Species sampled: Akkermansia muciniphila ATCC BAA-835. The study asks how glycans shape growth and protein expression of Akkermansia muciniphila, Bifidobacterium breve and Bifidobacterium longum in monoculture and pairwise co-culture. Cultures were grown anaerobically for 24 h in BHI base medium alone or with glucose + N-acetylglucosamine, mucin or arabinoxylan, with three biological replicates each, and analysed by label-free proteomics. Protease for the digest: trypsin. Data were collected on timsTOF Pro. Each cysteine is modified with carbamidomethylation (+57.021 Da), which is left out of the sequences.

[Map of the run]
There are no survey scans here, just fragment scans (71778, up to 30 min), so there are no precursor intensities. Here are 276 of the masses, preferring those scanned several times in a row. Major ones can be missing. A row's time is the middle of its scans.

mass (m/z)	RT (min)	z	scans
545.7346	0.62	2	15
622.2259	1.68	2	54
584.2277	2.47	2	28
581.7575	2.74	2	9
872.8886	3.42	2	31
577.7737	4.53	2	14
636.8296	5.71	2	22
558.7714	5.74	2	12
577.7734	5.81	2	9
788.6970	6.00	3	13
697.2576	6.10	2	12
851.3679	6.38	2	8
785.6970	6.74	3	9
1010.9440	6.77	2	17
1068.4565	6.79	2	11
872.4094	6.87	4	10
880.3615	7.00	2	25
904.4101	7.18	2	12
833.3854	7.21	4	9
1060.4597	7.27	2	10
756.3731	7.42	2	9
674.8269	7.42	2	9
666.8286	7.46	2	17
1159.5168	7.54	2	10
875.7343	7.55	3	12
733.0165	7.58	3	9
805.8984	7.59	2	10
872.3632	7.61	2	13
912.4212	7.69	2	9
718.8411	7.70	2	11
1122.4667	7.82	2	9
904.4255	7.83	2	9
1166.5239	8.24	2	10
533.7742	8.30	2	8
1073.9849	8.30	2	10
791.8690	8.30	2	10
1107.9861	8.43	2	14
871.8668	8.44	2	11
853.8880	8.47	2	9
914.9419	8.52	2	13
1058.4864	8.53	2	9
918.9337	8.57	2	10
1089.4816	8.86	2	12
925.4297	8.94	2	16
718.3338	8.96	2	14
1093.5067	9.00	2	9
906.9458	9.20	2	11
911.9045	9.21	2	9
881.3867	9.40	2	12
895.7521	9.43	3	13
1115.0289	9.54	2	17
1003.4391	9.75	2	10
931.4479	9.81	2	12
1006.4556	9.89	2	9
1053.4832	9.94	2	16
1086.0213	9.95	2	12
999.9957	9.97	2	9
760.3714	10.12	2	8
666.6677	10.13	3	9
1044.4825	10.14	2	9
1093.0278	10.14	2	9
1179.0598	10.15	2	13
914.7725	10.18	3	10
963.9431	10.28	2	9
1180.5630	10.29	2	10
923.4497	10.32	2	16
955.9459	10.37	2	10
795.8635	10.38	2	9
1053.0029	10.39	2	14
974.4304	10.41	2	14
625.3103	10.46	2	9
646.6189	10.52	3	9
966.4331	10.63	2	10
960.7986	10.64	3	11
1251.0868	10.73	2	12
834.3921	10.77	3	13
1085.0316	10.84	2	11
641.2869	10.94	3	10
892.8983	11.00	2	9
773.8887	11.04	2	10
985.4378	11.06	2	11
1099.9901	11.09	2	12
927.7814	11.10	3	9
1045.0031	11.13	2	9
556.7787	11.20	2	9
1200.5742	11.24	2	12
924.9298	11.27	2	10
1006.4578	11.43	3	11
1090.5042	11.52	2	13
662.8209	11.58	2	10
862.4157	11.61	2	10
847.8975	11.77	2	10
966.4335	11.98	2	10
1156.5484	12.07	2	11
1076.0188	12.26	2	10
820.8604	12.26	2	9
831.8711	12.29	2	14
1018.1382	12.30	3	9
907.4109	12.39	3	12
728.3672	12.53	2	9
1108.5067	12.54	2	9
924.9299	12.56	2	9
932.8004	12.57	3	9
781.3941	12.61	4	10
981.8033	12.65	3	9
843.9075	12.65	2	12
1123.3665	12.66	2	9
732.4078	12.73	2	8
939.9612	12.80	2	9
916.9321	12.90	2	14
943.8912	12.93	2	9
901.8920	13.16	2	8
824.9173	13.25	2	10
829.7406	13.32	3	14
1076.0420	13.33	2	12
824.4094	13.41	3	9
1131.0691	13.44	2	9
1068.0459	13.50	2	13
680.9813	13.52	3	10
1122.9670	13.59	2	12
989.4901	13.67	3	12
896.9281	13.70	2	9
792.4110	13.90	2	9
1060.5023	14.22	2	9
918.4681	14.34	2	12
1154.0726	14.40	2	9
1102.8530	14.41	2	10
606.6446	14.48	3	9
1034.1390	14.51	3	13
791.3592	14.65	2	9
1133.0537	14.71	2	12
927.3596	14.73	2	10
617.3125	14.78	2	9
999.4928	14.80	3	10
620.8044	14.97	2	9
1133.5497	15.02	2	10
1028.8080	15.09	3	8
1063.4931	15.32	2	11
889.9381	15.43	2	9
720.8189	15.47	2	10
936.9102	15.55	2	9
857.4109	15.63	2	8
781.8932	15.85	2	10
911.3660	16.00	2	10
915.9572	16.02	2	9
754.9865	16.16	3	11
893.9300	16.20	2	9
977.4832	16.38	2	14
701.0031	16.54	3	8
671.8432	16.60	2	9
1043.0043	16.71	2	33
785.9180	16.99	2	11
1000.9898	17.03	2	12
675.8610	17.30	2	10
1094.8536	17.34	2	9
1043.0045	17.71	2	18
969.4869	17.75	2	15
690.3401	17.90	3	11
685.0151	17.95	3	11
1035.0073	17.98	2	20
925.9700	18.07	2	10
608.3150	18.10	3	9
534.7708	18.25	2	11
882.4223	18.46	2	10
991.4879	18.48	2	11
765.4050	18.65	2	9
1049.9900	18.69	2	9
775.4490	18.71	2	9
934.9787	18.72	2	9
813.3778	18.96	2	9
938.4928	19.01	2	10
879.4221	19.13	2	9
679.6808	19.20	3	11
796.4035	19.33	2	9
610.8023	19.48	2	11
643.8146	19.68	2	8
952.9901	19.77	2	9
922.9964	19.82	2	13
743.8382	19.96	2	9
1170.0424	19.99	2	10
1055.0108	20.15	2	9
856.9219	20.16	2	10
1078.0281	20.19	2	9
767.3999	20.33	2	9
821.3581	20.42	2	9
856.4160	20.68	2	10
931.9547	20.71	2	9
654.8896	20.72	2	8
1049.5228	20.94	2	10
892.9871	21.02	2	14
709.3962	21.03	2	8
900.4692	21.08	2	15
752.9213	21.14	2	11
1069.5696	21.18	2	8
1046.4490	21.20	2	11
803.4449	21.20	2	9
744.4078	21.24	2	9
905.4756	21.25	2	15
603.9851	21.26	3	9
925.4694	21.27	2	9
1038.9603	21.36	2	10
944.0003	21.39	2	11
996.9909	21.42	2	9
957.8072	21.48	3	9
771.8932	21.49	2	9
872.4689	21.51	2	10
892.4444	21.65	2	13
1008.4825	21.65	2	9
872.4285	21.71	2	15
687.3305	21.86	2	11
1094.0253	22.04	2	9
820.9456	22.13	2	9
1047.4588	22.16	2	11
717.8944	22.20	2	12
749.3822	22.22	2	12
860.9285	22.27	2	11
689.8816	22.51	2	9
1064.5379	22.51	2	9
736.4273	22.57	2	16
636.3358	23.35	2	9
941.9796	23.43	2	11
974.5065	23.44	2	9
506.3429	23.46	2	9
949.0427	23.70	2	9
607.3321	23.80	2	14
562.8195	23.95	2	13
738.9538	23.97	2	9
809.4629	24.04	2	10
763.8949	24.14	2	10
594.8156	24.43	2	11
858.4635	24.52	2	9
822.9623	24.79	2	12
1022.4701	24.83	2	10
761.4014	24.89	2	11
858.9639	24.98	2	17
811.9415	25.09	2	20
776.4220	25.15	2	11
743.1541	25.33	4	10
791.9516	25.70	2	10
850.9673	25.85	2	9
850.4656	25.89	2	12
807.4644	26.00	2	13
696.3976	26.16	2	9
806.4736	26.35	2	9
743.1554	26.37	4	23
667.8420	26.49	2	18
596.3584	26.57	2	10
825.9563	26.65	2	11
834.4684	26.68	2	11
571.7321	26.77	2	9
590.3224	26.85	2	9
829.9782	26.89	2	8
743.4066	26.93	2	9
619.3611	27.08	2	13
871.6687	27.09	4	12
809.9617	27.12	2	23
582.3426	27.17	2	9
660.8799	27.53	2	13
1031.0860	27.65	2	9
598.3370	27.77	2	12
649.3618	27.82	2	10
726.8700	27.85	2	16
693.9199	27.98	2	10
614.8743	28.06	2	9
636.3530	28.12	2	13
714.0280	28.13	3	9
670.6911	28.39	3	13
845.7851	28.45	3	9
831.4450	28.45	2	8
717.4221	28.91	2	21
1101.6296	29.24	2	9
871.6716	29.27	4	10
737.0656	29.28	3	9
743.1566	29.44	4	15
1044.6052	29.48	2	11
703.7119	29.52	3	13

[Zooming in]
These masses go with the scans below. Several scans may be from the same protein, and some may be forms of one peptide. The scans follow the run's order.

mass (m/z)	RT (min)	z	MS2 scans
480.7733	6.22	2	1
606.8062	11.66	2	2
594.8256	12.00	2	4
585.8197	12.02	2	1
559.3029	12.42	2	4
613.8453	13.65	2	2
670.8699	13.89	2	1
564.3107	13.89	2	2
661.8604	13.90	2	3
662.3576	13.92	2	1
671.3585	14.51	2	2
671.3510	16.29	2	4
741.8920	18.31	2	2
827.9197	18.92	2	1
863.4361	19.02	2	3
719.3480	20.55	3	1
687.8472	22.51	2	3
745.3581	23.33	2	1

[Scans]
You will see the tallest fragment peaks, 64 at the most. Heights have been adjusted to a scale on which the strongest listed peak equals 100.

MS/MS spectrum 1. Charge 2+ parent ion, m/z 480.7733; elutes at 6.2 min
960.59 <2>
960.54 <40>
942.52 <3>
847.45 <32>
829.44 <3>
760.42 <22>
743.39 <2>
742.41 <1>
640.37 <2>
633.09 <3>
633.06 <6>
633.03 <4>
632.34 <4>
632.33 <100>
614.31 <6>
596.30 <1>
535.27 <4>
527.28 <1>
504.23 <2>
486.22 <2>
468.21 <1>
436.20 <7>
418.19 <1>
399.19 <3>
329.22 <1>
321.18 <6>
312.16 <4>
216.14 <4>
Marked peaks: y2-H2O at 216.14, int(PVD) at 312.16, y3 at 321.18, b3 at 329.22, int(PVDS) at 399.19, y4-H2O at 418.19, y4 at 436.20, int(PVDSS) at 486.22, y5 at 535.27, y6-H2O at 614.31, y6 at 632.33, b6 at 640.37, y7-H2O at 742.41, y7-NH3 at 743.39, y7 at 760.42, y8-H2O at 829.44, y8 at 847.45, precursor at 960.54
Candidate: ISKPVDSSK
Posterior probability: 0.90
From: Chaperonin GroEL (groEL, B2UKV8)

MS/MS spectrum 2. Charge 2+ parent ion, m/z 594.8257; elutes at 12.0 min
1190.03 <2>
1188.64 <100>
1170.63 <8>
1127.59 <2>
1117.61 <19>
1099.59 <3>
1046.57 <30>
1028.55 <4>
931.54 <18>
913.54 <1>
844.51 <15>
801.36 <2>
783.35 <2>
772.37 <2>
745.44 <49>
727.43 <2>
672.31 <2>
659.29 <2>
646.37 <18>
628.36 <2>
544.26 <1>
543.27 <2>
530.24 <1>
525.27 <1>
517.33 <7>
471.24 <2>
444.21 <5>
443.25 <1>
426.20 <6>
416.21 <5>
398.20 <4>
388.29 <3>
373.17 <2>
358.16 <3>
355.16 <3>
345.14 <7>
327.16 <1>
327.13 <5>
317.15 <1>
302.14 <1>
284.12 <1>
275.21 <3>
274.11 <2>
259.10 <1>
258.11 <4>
Marked peaks: b3 at 258.11, y2 at 275.21, int(DSV-H2O) at 284.12, int(DSV) at 302.14, a4 at 317.15, b4-H2O at 327.13, b4 at 345.14, int(VEE) at 358.16, int(ADSV) at 373.17, y3 at 388.29, a5 at 416.21, b5-H2O at 426.20, b5 at 444.21, int(VEEL) at 471.24, y4 at 517.33, b6-H2O at 525.27, b6 at 543.27, y5-H2O at 628.36, y5 at 646.37, b7 at 672.31, y6-H2O at 727.43, y6 at 745.44, b8-H2O at 783.35, b8 at 801.36, y7 at 844.51, y8-H2O at 913.54, y8 at 931.54, y9-H2O at 1028.55, y9 at 1046.57, y10-H2O at 1099.59, y10 at 1117.61, precursor at 1188.64
Candidate: AADSVVEELKK
Posterior probability: 0.99
From: Chaperonin GroEL (groEL, B2UKV8)

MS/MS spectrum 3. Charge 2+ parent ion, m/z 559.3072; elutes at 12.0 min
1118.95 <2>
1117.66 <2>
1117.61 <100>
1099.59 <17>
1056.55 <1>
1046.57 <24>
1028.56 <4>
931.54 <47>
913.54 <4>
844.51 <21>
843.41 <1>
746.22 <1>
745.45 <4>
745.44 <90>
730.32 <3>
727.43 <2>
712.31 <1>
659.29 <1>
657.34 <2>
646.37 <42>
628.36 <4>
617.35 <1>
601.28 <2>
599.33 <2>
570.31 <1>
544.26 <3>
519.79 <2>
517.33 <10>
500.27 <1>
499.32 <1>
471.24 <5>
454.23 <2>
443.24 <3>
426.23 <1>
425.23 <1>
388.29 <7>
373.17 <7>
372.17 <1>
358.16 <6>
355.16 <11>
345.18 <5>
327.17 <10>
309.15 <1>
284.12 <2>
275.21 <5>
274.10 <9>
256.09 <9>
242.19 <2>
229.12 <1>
Against scan 2, the neutral mass is about 71.04 Da lighter. Recurring here: scan 2's y2, y3, y4, y5, y6, y7, y8 and y9. Shifted by that mass: that scan's b4 to 274.10 (b3 here), b5 to 373.17 (b4 here), b7 to 601.28 (b6 here), b8 to 730.32 (b7 here).
Marked peaks: int(VE) at 229.12, int(LK) at 242.19, b3-H2O at 256.09, b3 at 274.10, y2 at 275.21, a4 at 345.18, b4-H2O at 355.16, int(VEE) at 358.16, int(EEL) at 372.17, b4 at 373.17, y3 at 388.29, b5-H2O at 454.23, int(VEEL) at 471.24, y4-H2O at 499.32, int(EELK) at 500.27, y4 at 517.33, b6 at 601.28, y5-H2O at 628.36, y5 at 646.37, b7-H2O at 712.31, y6-H2O at 727.43, b7 at 730.32, y6 at 745.44, b8 at 843.41, y7 at 844.51, y8-H2O at 913.54, y8 at 931.54, y9-H2O at 1028.56, y9 at 1046.57, precursor at 1117.61
Candidate: ADSVVEELKK
Posterior probability: 0.99
From: Chaperonin GroEL (groEL, B2UKV8)

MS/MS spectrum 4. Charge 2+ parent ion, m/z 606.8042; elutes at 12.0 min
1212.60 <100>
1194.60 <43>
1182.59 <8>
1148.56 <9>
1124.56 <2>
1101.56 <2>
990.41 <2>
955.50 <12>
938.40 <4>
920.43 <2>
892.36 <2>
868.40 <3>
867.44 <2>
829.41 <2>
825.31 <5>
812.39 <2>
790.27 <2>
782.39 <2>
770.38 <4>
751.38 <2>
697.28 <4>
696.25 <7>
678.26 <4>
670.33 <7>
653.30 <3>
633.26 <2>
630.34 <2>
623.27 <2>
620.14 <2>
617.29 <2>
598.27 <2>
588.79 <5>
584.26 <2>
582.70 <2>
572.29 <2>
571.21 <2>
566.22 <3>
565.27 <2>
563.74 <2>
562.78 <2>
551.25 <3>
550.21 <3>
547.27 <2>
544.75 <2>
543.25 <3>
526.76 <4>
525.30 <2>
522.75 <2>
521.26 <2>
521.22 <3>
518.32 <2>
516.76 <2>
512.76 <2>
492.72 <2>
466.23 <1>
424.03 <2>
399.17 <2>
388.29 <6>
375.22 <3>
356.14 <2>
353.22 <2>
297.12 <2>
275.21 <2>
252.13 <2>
Marked peaks: y2 at 275.21, y3 at 388.29, y10-NH3^2 at 562.78, y5-NH3 at 653.30, y5 at 670.33, b7-H2O at 678.26, b8 at 825.31, b9 at 938.40, y8 at 955.50, precursor at 1212.60
Candidate: AADSVVEELKK + an aluminium ion in place of three protons (+23.958 Da) (site open)
Posterior probability: 0.35
From: Chaperonin GroEL (groEL, B2UKV8), if the peptide is right

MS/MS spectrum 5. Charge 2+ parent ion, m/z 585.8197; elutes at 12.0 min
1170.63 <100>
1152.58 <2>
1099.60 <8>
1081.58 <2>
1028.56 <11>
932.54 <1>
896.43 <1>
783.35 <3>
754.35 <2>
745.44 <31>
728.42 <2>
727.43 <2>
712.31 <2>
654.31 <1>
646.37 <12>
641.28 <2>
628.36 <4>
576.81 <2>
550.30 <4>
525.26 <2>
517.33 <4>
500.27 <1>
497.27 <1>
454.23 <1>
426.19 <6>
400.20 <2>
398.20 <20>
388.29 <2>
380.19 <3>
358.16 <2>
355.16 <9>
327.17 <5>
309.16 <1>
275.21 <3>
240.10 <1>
Relative to scan 2, the neutral mass is about 18.01 Da lighter. The peaks in common include scan 2's y2, y3, y4, y5 and y6. Moved by the same mass: that scan's b3 to 240.10, b5 to 426.19, b6 to 525.26, b7 to 654.31, b8 to 783.35.
Marked peaks: b3 at 240.10, y2 at 275.21, int(AD[Dehydrated]SV) at 355.16, int(VEE) at 358.16, y3 at 388.29, a5 at 398.20, b5 at 426.19, a6 at 497.27, int(EELK) at 500.27, y4 at 517.33, b6 at 525.26, y10^2 at 550.30, precursor-H2O^2 at 576.81, y5-H2O at 628.36, y5 at 646.37, b7 at 654.31, y6-H2O at 727.43, y6-NH3 at 728.42, y6 at 745.44, b8 at 783.35, b9 at 896.43, y9 at 1028.56, y10-H2O at 1081.58, y10 at 1099.60, precursor at 1170.63
Candidate: AAD[Dehydrated]SVVEELKK
Posterior probability: 0.70
Alternatives: AADS[Dehydrated]VVEELKK, probability 0.15
The peaks do not settle the modification site.
From: Chaperonin GroEL (groEL, B2UKV8)

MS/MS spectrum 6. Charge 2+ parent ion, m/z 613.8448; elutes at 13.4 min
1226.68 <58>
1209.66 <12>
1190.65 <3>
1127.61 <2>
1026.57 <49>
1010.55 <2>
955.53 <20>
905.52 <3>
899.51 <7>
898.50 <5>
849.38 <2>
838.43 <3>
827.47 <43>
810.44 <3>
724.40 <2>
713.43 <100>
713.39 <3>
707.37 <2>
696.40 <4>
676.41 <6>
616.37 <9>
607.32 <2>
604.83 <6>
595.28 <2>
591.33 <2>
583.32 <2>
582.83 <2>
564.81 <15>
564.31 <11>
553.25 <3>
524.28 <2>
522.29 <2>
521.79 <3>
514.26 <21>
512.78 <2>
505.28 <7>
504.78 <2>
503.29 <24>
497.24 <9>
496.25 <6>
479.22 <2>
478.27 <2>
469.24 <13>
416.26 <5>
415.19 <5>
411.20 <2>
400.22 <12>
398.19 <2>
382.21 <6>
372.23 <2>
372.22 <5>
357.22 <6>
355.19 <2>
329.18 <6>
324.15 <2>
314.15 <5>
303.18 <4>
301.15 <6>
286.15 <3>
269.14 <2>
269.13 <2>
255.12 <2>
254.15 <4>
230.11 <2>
Marked peaks: int(TAG) at 230.11, b3-H2O at 254.15, y2-NH3 at 286.15, int(TAGA) at 301.15, y2 at 303.18, int(AGAN) at 314.15, b4 at 329.18, y6^2 at 357.22, a5 at 372.22, b5-H2O at 382.21, b5 at 400.22, y3 at 416.26, y9^2 at 478.27, b6-H2O at 496.25, b6-NH3 at 497.24, y4 at 503.29, y10-H2O^2 at 504.78, b6 at 514.26, y11^2 at 564.31, y11^2 isotope at 564.81, precursor-H2O^2 at 604.83, y5 at 616.37, y6-NH3 at 696.40, b8-NH3 at 707.37, y6 at 713.43, b8 at 724.40, y7-NH3 at 810.44, y7 at 827.47, y8 at 898.50, y9 at 955.53, y10 at 1026.57, y11 at 1127.61, precursor at 1226.68
Candidate: VTAGANPISLQR
Posterior probability: 0.99
From: Chaperonin GroEL (groEL, B2UKV8)

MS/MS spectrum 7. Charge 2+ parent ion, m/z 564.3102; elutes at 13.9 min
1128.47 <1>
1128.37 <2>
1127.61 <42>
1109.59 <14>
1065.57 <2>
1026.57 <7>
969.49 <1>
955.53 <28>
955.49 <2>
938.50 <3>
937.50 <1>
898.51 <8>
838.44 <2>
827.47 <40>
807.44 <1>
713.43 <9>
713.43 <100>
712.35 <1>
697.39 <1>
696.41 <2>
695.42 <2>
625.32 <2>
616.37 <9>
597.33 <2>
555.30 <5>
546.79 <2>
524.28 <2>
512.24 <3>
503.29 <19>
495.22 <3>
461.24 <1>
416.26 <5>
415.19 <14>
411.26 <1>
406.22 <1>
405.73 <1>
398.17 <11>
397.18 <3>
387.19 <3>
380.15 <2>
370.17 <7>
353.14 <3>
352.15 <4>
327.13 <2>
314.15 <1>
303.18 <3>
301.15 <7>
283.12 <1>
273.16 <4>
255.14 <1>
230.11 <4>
Compared with scan 6, the neutral mass is about 99.07 Da lighter. Shared peaks include scan 6's y3, y4, y5, y6, y7, y8, y9 and y10. Shifted by that mass: scan 6's b4 to 230.11 (b3 here), b5 to 301.15 (b4 here), b6 to 415.19 (b5 here), b8 to 625.32 (b7 here).
Marked peaks: b3 at 230.11, a4 at 273.16, b4 at 301.15, y2 at 303.18, int(AGAN) at 314.15, a5 at 387.19, b5-H2O at 397.18, b5-NH3 at 398.17, y7-NH3^2 at 405.73, int(PISL) at 411.26, b5 at 415.19, y3 at 416.26, b6-NH3 at 495.22, y4 at 503.29, b6 at 512.24, precursor-H2O^2 at 555.30, a7 at 597.33, y5 at 616.37, b7 at 625.32, y6-H2O at 695.42, y6-NH3 at 696.41, b8 at 712.35, y6 at 713.43, b9-H2O at 807.44, y7 at 827.47, y8 at 898.51, y9-NH3 at 938.50, y9 at 955.53, y10 at 1026.57, precursor at 1127.61
Candidate: TAGANPISLQR
Posterior probability: 0.99
From: Chaperonin GroEL (groEL, B2UKV8)

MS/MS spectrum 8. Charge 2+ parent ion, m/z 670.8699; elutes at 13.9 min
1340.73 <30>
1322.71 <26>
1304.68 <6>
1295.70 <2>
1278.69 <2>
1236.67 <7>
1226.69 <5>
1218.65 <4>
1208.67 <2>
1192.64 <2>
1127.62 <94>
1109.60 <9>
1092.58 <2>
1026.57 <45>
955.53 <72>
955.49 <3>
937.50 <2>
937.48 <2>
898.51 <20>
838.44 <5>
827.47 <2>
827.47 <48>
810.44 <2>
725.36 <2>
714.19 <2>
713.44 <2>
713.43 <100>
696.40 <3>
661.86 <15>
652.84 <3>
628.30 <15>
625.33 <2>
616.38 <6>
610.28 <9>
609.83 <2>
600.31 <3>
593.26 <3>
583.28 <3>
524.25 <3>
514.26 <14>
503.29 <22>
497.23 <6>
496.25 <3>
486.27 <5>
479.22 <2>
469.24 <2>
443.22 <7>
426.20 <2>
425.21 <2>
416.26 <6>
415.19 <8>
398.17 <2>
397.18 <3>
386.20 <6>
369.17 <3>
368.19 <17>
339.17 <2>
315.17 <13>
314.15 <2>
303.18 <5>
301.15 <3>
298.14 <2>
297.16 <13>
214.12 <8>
Relative to scan 6, this peptide measures about 114.05 Da heavier. Shared peaks include that scan's y4, y5, y6, y7, y8, y9, y10 and y11. Shifted by that mass: scan 6's b4 to 443.22 (b5 here), b5 to 514.26 (b6 here), b6 to 628.30 (b7 here), b8 to 838.44 (b9 here).
Marked peaks: b2 at 214.12, b3-H2O at 297.16, b3-NH3 at 298.14, int(TAGA) at 301.15, y2 at 303.18, int(AGAN) at 314.15, b3 at 315.17, b4-H2O at 368.19, b4-NH3 at 369.17, b4 at 386.20, y3 at 416.26, b5-H2O at 425.21, b5-NH3 at 426.20, b5 at 443.22, y4-NH3 at 486.27, b6-H2O at 496.25, b6-NH3 at 497.23, y4 at 503.29, b6 at 514.26, a7 at 600.31, y5 at 616.38, b7 at 628.30, precursor-H2O^2 at 661.86, y6-NH3 at 696.40, y6 at 713.43, b8 at 725.36, y7-NH3 at 810.44, y7 at 827.47, b9 at 838.44, y8 at 898.51, y9 at 955.53, y10 at 1026.57, y11-H2O at 1109.60, y11 at 1127.62, y12-H2O at 1208.67, y12 at 1226.69, precursor at 1340.73
Candidate: NVTAGANPISLQR
Posterior probability: 0.90
From: Chaperonin GroEL (groEL, B2UKV8)

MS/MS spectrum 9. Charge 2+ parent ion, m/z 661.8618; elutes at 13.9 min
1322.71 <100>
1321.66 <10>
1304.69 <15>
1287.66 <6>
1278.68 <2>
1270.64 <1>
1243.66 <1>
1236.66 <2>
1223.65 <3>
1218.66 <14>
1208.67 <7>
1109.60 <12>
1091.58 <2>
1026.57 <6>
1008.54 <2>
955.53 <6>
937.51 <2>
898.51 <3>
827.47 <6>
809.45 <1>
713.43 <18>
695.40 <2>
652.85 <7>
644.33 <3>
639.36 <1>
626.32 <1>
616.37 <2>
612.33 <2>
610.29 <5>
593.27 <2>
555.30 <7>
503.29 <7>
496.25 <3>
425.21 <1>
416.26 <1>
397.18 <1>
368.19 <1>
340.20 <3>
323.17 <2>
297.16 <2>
Relative to scan 8, the neutral mass is about 18.02 Da lighter. Recurring here: that scan's y3, y4, y5, y6, y7, y8, y9 and y10. Moved by the same mass: that scan's b3 to 297.16, b4 to 368.19, b5 to 425.21, b6 to 496.25, b7 to 610.29.
Marked peaks: b3 at 297.16, a4 at 340.20, b4 at 368.19, y3 at 416.26, b5 at 425.21, b6 at 496.25, y4 at 503.29, y11^2 at 555.30, b7-NH3 at 593.27, b7 at 610.29, y5 at 616.37, precursor-H2O^2 at 652.85, y6 at 713.43, y7 at 827.47, y8 at 898.51, y9-H2O at 937.51, y9 at 955.53, y10 at 1026.57, y11-H2O at 1091.58, y11 at 1109.60, y12 at 1208.67, precursor at 1322.71
Candidate: NVT[Dehydrated]AGANPISLQR
Posterior probability: 0.90
From: Chaperonin GroEL (groEL, B2UKV8)

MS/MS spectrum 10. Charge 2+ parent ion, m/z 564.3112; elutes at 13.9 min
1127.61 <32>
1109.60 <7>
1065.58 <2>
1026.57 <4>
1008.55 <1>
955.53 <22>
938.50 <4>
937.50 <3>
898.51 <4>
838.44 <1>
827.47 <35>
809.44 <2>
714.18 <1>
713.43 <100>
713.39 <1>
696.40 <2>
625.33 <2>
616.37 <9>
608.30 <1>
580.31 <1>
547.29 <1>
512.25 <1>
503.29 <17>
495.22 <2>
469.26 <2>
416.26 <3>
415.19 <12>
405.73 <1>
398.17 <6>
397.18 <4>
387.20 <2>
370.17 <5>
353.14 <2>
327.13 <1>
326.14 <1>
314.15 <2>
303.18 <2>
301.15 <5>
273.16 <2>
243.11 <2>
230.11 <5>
The same precursor as scan 7 and at about the same time. Recurring here: scan 7's y3, y4, y5, y6, y7, y8, y9 and y10.
Marked peaks: b3 at 230.11, int(GAN) at 243.11, a4 at 273.16, b4 at 301.15, y2 at 303.18, int(AGAN) at 314.15, a5 at 387.20, b5-H2O at 397.18, b5-NH3 at 398.17, y7-NH3^2 at 405.73, b5 at 415.19, y3 at 416.26, b6-NH3 at 495.22, y4 at 503.29, b6 at 512.25, b7-NH3 at 608.30, y5 at 616.37, b7 at 625.33, y6-NH3 at 696.40, y6 at 713.43, y7 at 827.47, y8 at 898.51, y9-NH3 at 938.50, y9 at 955.53, y10-H2O at 1008.55, y10 at 1026.57, precursor at 1127.61
Candidate: TAGANPISLQR
Posterior probability: 0.99
From: Chaperonin GroEL (groEL, B2UKV8)

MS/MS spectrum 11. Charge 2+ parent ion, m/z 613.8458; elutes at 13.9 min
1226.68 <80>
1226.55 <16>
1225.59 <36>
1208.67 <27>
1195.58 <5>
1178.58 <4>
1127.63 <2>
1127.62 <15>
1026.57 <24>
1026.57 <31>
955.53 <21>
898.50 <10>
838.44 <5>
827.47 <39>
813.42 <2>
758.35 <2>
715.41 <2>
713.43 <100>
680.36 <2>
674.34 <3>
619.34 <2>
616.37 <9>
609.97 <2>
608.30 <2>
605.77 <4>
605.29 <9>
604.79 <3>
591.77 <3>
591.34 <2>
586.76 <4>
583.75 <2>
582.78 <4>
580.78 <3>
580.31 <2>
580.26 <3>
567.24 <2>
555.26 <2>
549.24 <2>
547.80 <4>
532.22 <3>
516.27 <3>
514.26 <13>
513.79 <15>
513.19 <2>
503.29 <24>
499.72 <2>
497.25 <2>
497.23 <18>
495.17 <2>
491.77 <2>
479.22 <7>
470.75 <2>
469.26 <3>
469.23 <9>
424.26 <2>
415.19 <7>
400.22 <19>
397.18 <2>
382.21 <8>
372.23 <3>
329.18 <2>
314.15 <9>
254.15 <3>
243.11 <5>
Same precursor as scan 6. Recurring here: scan 6's y4, y5, y6, y7, y8, y9, y10 and y11.
Marked peaks: int(GAN) at 243.11, b3-H2O at 254.15, int(AGAN) at 314.15, b4 at 329.18, b5-H2O at 382.21, b5 at 400.22, y9-H2O^2 at 469.26, b6-NH3 at 497.23, y4 at 503.29, y10^2 at 513.79, b6 at 514.26, y5 at 616.37, y6 at 713.43, y7 at 827.47, y8 at 898.50, y9 at 955.53, y10 at 1026.57, y11 at 1127.62, precursor at 1226.68
Candidate: VTAGANPISLQR
Posterior probability: 0.99
From: Chaperonin GroEL (groEL, B2UKV8)

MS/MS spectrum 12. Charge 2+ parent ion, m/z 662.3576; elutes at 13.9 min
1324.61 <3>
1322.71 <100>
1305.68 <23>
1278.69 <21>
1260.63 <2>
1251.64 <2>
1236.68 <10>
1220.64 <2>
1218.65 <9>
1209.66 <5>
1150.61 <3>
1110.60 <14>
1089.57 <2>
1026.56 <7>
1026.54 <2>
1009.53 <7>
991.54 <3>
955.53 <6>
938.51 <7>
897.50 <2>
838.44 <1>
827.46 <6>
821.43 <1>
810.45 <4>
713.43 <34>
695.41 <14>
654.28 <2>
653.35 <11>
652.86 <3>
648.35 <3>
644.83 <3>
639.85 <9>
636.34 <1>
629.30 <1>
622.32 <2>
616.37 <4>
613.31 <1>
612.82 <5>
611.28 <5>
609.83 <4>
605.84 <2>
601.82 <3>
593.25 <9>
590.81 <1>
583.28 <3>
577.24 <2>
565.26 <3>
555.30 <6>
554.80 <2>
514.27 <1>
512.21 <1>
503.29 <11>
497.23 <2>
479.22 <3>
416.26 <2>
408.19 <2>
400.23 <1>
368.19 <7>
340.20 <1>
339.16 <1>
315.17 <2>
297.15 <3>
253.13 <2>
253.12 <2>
Marked peaks: no ion series assigned
Candidate: unknown

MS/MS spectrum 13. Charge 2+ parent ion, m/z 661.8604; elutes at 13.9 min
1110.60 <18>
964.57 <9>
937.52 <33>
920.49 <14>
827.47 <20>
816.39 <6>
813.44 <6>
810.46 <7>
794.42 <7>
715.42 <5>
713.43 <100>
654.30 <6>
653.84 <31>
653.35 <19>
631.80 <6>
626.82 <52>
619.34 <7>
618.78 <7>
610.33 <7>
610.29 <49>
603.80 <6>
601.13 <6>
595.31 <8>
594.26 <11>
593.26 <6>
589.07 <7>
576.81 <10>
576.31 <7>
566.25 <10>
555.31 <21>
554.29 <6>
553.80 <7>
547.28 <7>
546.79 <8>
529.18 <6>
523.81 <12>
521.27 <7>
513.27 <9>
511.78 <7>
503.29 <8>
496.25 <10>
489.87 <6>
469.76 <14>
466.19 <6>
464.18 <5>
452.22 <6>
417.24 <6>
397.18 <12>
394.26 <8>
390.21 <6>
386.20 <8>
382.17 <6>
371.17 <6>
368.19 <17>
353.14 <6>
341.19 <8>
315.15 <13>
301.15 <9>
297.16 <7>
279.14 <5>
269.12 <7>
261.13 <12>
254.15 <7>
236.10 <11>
The same neutral mass and time as scan 9, whose b3, b4, b6, b7, y4, y6, y7 and y11^2 recur. So this is probably the same peptide, though this scan can't settle it alone.
Marked peaks: no ion series assigned
Candidate: no confident match

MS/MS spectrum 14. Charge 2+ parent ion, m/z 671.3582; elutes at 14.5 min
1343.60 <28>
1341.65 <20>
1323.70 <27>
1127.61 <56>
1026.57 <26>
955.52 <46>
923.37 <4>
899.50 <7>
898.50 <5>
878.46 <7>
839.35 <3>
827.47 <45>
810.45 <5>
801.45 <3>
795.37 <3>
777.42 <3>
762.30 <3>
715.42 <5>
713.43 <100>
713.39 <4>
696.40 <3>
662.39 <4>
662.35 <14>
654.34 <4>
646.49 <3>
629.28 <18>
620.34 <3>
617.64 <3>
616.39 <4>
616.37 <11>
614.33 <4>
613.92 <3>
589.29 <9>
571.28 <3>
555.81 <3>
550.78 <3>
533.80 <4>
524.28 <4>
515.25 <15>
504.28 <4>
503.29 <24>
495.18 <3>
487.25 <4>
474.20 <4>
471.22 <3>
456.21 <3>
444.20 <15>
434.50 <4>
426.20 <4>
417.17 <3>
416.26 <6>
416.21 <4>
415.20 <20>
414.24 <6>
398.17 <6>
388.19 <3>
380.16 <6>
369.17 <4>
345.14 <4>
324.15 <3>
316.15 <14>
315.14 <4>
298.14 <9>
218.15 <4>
Compared with scan 8, the neutral mass is about 0.98 Da heavier. Recurring here: that scan's y4, y5, y6, y7, y8, y9, y10 and y11. Shifted by that mass: scan 8's b3 to 316.15, b5 to 444.20, b6 to 515.25, b7 to 629.28.
Marked peaks: b3-H2O at 298.14, b3 at 316.15, b4-H2O at 369.17, y7^2 at 414.24, y3 at 416.26, b5-H2O at 426.20, b5 at 444.20, a6 at 487.25, y4 at 503.29, b6 at 515.25, y5 at 616.37, b7 at 629.28, precursor-H2O^2 at 662.35, y6-NH3 at 696.40, y6 at 713.43, y7-NH3 at 810.45, y7 at 827.47, y8 at 898.50, y9 at 955.52, y10 at 1026.57, y11 at 1127.61
Candidate: N[Deamidated]VTAGANPISLQR
Posterior probability: 0.95
From: Chaperonin GroEL (groEL, B2UKV8)

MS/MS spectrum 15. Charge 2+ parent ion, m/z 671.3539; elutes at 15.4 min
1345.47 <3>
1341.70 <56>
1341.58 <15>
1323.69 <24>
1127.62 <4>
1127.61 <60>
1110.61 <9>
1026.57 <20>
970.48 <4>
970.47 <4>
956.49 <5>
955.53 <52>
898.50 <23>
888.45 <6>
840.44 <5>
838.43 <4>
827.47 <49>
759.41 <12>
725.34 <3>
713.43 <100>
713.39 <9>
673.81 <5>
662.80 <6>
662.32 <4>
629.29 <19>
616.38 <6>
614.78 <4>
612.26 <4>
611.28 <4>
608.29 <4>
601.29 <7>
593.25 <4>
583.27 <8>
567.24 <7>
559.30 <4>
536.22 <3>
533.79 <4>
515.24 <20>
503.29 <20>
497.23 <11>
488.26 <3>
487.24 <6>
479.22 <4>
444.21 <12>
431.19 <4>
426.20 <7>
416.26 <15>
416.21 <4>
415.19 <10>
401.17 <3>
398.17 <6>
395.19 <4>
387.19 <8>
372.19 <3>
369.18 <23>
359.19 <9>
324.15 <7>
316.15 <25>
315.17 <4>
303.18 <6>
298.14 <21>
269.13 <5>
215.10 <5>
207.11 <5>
The same precursor as scan 14. Shared peaks include scan 14's y4, y5, y6, y7, y8, y9, y10 and y11.
Marked peaks: b2 at 215.10, b3-H2O at 298.14, y2 at 303.18, b3 at 316.15, a4 at 359.19, b4-H2O at 369.18, b4 at 387.19, a5 at 416.21, y3 at 416.26, b5-H2O at 426.20, b5 at 444.21, b6-H2O at 497.23, y4 at 503.29, b6 at 515.24, a7 at 601.29, b7-H2O at 611.28, b7-NH3 at 612.26, y5 at 616.38, b7 at 629.29, y6 at 713.43, y7 at 827.47, y8 at 898.50, y9 at 955.53, y10 at 1026.57, y11 at 1127.62
Candidate: N[Deamidated]VTAGANPISLQR
Posterior probability: 0.90
From: Chaperonin GroEL (groEL, B2UKV8)

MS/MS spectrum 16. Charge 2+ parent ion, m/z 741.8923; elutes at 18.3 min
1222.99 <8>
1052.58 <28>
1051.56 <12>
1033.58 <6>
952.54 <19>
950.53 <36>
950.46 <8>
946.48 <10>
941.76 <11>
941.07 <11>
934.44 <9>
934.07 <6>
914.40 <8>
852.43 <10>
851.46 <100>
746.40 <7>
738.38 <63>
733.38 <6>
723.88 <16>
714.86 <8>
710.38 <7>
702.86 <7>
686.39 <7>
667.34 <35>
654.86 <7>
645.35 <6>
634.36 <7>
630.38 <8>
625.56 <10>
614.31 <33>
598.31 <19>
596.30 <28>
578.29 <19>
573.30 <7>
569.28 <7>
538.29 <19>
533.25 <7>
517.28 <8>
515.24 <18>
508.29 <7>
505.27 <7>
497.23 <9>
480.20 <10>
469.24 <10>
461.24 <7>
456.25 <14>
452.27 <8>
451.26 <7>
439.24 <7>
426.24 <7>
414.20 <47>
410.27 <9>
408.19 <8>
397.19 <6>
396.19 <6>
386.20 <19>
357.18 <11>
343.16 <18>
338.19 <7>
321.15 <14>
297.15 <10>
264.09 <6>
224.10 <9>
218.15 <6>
Marked peaks: y2-NH3 at 321.15, y2 at 338.19, b4-H2O at 343.16, b5-H2O at 414.20, y7^2 at 426.24, y3 at 451.26, b6-H2O at 515.24, y9-H2O^2 at 517.28, b6 at 533.25, y4 at 538.29, b7-H2O at 614.31, y5 at 667.34, precursor-NH3^2 at 733.38, y6 at 738.38, y7 at 851.46, y8 at 950.53, y9-H2O at 1033.58
Candidate: GTTTATVLAESIYR
Posterior probability: 0.99
From: Chaperonin GroEL (groEL, B2UKV8)

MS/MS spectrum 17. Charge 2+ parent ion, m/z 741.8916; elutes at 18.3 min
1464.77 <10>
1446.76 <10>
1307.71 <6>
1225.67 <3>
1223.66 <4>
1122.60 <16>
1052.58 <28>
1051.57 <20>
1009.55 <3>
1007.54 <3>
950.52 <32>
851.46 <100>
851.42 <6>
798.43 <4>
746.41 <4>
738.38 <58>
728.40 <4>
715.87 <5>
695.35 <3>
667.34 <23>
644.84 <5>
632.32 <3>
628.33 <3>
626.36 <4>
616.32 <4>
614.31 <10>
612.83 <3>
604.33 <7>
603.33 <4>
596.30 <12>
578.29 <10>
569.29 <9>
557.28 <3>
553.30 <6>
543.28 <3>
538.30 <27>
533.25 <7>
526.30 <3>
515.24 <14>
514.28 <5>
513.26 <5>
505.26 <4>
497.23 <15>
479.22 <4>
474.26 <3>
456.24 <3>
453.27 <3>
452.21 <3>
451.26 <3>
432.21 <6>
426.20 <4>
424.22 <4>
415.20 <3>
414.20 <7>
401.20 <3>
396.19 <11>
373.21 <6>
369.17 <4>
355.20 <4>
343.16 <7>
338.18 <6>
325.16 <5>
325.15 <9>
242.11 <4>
Same precursor as scan 16 and at about the same time. Recurring here: that scan's b6, y2, y3, y4, y5, y6, y7 and y8.
Marked peaks: b3-H2O at 242.11, y2 at 338.18, b4-H2O at 343.16, int(TATV) at 373.21, b5-H2O at 414.20, b5 at 432.21, y3 at 451.26, a6 at 505.26, b6-H2O at 515.24, y9^2 at 526.30, b6 at 533.25, y4 at 538.30, y10-NH3^2 at 553.30, y11-H2O^2 at 603.33, b7-H2O at 614.31, b7 at 632.32, y5 at 667.34, y6 at 738.38, b9-H2O at 798.43, y7 at 851.46, y8 at 950.52, y9 at 1051.57, y10 at 1122.60, y11 at 1223.66
Candidate: GTTTATVLAESIYR
Posterior probability: 0.99
From: Chaperonin GroEL (groEL, B2UKV8)

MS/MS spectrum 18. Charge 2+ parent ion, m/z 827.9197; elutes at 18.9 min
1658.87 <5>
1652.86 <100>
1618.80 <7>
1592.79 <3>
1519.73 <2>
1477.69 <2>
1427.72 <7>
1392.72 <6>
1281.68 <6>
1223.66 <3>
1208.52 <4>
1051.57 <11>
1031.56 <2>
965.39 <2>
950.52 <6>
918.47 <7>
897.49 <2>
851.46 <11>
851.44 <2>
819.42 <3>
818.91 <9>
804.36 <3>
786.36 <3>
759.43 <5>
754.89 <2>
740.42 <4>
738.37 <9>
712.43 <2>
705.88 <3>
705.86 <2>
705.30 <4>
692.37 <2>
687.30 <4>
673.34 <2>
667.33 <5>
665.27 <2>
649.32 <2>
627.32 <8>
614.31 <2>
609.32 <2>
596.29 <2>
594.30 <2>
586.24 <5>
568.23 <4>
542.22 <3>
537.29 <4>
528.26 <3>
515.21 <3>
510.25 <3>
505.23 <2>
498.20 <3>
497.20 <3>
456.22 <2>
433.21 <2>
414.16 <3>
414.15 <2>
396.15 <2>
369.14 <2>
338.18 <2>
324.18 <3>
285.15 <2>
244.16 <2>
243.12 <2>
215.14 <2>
Against scan 16, this peptide measures about 172.05 Da heavier. Recurring here: scan 16's y2, y5, y6, y7 and y8. Shifted by that mass: that scan's b6 to 705.30 (b8 here).
Marked peaks: y2 at 338.18, b5-H2O at 414.16, b6-H2O at 515.21, b7-H2O at 586.24, y5-H2O at 649.32, y5 at 667.33, b8-H2O at 687.30, b8 at 705.30, y6 at 738.37, b9-H2O at 786.36, b9 at 804.36, precursor-H2O^2 at 818.91, y7 at 851.46, y8 at 950.52, y9 at 1051.57, y11 at 1223.66
Candidate: GDGTTTATVLAESIYR
Posterior probability: 0.90
From: Chaperonin GroEL (groEL, B2UKV8)

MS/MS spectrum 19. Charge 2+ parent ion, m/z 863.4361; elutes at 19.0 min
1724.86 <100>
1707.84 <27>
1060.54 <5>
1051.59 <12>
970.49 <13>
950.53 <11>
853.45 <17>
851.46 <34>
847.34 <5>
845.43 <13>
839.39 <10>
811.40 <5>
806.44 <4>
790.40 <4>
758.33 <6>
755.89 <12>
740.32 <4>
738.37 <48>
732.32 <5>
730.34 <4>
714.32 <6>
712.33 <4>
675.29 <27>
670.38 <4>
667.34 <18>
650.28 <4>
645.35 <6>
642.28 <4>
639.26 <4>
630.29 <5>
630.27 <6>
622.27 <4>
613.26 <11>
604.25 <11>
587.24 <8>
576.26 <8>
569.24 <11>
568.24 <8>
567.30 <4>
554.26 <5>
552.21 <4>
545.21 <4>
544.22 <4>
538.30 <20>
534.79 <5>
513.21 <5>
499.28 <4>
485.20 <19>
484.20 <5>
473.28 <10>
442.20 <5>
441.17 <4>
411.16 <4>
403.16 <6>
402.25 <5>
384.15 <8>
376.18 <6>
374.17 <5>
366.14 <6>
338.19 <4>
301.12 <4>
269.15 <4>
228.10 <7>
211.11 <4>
Against scan 18, the neutral mass is about 71.03 Da heavier. The peaks in common include scan 18's y2, y5, y6, y7, y8 and y9.
Marked peaks: b4 at 301.12, y2 at 338.19, b5-H2O at 384.15, b6-H2O at 485.20, y4 at 538.30, b7 at 604.25, y5 at 667.34, b8 at 675.29, y6 at 738.37, b9-H2O at 758.33, y15-H2O^2 at 790.40, y7 at 851.46, y8 at 950.53, b11-H2O at 970.49, y9 at 1051.59
Candidate: AGDGTTTATVLAESIYR
Posterior probability: 0.99
From: Chaperonin GroEL (groEL, B2UKV8)

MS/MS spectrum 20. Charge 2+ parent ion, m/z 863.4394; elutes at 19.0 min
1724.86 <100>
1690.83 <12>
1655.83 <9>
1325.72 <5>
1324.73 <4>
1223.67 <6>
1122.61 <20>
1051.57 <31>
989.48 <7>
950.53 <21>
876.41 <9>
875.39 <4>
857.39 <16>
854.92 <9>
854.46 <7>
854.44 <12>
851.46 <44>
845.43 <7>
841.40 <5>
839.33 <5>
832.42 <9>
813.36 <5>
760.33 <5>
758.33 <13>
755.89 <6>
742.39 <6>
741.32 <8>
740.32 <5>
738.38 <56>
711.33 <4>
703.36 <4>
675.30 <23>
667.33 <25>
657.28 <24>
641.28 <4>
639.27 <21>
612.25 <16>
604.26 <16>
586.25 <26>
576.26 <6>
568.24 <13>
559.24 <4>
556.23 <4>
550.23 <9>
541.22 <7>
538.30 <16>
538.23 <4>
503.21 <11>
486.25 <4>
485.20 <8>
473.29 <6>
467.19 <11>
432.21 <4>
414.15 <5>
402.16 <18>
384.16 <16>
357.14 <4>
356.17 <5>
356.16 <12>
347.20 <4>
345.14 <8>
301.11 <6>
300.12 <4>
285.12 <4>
Same precursor as scan 19 and at about the same time. The peaks in common include that scan's b7, b8, y4, y5, y6, y7, y8 and y9.
Marked peaks: b4 at 301.11, b5-H2O at 384.16, b5 at 402.16, b6-H2O at 485.20, b6 at 503.21, y4 at 538.30, a7 at 576.26, b7-H2O at 586.25, b7 at 604.26, b8-H2O at 657.28, y5 at 667.33, b8 at 675.30, y6 at 738.38, b9-H2O at 758.33, y7 at 851.46, precursor-H2O^2 at 854.44, precursor-NH3^2 at 854.92, b10-H2O at 857.39, b10 at 875.39, y8 at 950.53, y9 at 1051.57, y10 at 1122.61, y11 at 1223.67, y12 at 1324.73
Candidate: AGDGTTTATVLAESIYR
Posterior probability: 0.90
From: Chaperonin GroEL (groEL, B2UKV8)

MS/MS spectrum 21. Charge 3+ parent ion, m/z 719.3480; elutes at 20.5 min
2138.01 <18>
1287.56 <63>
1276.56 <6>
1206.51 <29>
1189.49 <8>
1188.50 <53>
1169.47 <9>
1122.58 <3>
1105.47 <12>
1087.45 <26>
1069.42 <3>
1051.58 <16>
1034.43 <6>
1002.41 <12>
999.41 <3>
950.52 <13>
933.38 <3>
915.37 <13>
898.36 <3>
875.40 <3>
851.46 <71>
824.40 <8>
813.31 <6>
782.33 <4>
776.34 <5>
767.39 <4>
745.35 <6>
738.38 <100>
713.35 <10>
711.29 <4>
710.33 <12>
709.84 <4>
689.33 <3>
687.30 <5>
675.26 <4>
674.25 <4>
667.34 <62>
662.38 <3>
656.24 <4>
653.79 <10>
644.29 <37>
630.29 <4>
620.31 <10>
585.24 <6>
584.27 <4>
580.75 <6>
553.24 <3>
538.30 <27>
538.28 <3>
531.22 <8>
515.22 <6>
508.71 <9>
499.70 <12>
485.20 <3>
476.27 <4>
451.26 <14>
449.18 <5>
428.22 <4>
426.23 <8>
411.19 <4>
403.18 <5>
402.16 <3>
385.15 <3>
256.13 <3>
Against scan 20, the neutral mass is about 430.16 Da heavier. The peaks in common include scan 20's y4, y5, y6, y7, y8 and y9. Moved by the same mass: scan 20's b6 to 933.38 (b10 here), b7 to 1034.43 (b11 here), b8 to 1105.47 (b12 here).
Marked peaks: y7^2 at 426.23, y3 at 451.26, y4 at 538.30, b7-H2O at 656.24, y5 at 667.34, b7 at 674.25, precursor-H2O^3 at 713.35, y6 at 738.38, y7 at 851.46, b10-H2O at 915.37, b10 at 933.38, y8 at 950.52, b11 at 1034.43, y9 at 1051.58, b12-H2O at 1087.45, b12 at 1105.47, b13-H2O at 1188.50, b13-NH3 at 1189.49, b13 at 1206.51, b14-H2O at 1287.56
Candidate: TN[Deamidated]DVAGDGTTTATVLAESIYR
Posterior probability: 0.90
From: Chaperonin GroEL (groEL, B2UKV8)

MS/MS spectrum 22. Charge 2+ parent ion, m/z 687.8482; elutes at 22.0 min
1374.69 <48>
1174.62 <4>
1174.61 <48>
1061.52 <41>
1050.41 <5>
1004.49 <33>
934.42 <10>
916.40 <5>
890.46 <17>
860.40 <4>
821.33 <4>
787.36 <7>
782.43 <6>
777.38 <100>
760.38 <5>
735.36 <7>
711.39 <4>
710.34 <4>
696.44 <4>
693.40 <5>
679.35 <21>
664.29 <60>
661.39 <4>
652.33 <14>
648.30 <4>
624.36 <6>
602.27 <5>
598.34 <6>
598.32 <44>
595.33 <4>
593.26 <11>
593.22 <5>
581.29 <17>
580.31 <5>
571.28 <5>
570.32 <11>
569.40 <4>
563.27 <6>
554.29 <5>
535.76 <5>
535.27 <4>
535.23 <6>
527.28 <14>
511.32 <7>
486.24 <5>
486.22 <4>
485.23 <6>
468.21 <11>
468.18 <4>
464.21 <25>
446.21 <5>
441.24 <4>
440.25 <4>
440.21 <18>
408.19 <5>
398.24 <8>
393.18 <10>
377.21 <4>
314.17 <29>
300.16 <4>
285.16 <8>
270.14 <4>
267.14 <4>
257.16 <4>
Marked peaks: int(IGN) at 285.16, b3 at 314.17, y3 at 393.18, int(IGNI) at 398.24, y4-H2O at 446.21, y4 at 464.21, b5-NH3 at 468.21, b5 at 485.23, a6 at 570.32, b6-H2O at 580.31, b6-NH3 at 581.29, y5 at 593.26, b6 at 598.32, y12^2 at 652.33, y6 at 664.29, precursor-NH3^2 at 679.35, b7-H2O at 693.40, b7 at 711.39, y7 at 777.38, b8 at 782.43, y8 at 890.46, y9 at 1004.49, y10 at 1061.52, y11 at 1174.61, precursor at 1374.69
Candidate: AEIGNIIAEAMDK
Posterior probability: 0.99
From: Chaperonin GroEL (groEL, B2UKV8)

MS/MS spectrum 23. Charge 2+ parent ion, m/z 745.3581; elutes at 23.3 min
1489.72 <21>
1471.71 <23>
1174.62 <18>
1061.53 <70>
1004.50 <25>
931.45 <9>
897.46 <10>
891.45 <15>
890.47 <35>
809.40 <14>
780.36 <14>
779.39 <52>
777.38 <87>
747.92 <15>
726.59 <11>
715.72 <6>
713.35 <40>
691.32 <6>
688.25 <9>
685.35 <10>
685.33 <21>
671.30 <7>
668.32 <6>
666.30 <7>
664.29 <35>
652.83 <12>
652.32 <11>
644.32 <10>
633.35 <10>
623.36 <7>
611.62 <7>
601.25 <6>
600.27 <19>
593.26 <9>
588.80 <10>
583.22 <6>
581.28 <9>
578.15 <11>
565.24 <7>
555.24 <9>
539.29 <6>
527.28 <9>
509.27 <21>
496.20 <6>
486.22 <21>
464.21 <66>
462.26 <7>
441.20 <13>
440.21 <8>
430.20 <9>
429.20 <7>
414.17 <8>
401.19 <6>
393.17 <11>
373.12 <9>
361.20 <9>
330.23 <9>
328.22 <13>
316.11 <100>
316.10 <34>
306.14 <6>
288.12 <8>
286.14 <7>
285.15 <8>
Compared with scan 22, the neutral mass is about 115.02 Da heavier. Recurring here: scan 22's y5, y6, y7, y8, y9, y10, y11 and y12^2. Shifted by that mass: that scan's b3 to 429.20 (b4 here), b5 to 600.27 (b6 here), b6 to 713.35 (b7 here), b8 to 897.46 (b9 here).
Marked peaks: int(IGN) at 285.15, a3 at 288.12, b3 at 316.11, b4 at 429.20, y4 at 464.21, b5 at 486.22, b6-NH3 at 583.22, y5 at 593.26, b6 at 600.27, y12^2 at 652.32, y12^2 isotope at 652.83, y6 at 664.29, a7 at 685.35, b7 at 713.35, y7 at 777.38, b8-NH3 at 809.40, y8 at 890.47, b9 at 897.46, y9 at 1004.50, y10 at 1061.53, y11 at 1174.62, precursor at 1489.72
Candidate: DAEIGNIIAEAMDK
Posterior probability: 0.99
From: Chaperonin GroEL (groEL, B2UKV8)

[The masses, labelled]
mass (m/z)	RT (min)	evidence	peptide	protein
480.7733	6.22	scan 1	ISKPVDSSK	groEL
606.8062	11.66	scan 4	AADSVVEELKK, carrying an aluminium ion in place of three protons (+23.958 Da) at an undetermined site (only a guess)	groEL, if the peptide is right
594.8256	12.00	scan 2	AADSVVEELKK	groEL
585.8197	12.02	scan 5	AAD[Dehydrated]SVVEELKK (site uncertain)	groEL
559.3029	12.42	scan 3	ADSVVEELKK	groEL
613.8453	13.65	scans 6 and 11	VTAGANPISLQR	groEL
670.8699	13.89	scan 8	NVTAGANPISLQR	groEL
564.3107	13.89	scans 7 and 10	TAGANPISLQR	groEL
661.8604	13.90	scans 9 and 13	NVT[Dehydrated]AGANPISLQR	groEL
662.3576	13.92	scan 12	unassigned	-
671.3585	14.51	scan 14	N[Deamidated]VTAGANPISLQR	groEL
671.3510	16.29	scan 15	N[Deamidated]VTAGANPISLQR	groEL
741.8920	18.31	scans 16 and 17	GTTTATVLAESIYR	groEL
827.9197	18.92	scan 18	GDGTTTATVLAESIYR	groEL
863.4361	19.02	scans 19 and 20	AGDGTTTATVLAESIYR	groEL
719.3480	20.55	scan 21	TN[Deamidated]DVAGDGTTTATVLAESIYR	groEL
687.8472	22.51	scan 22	AEIGNIIAEAMDK	groEL
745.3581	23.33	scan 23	DAEIGNIIAEAMDK	groEL

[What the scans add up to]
- Scans 1, 2, 3, 5, 6, 7, 8, 9, 10, 11, 14, 15, 16, 17, 18, 19, 20, 21, 22 and 23: 12 peptides of Chaperonin GroEL (groEL, B2UKV8). These scans cover residues 80-100, 105-117, 122-141 and 154-167 of its 550 residues. Scan 4 may belong here too.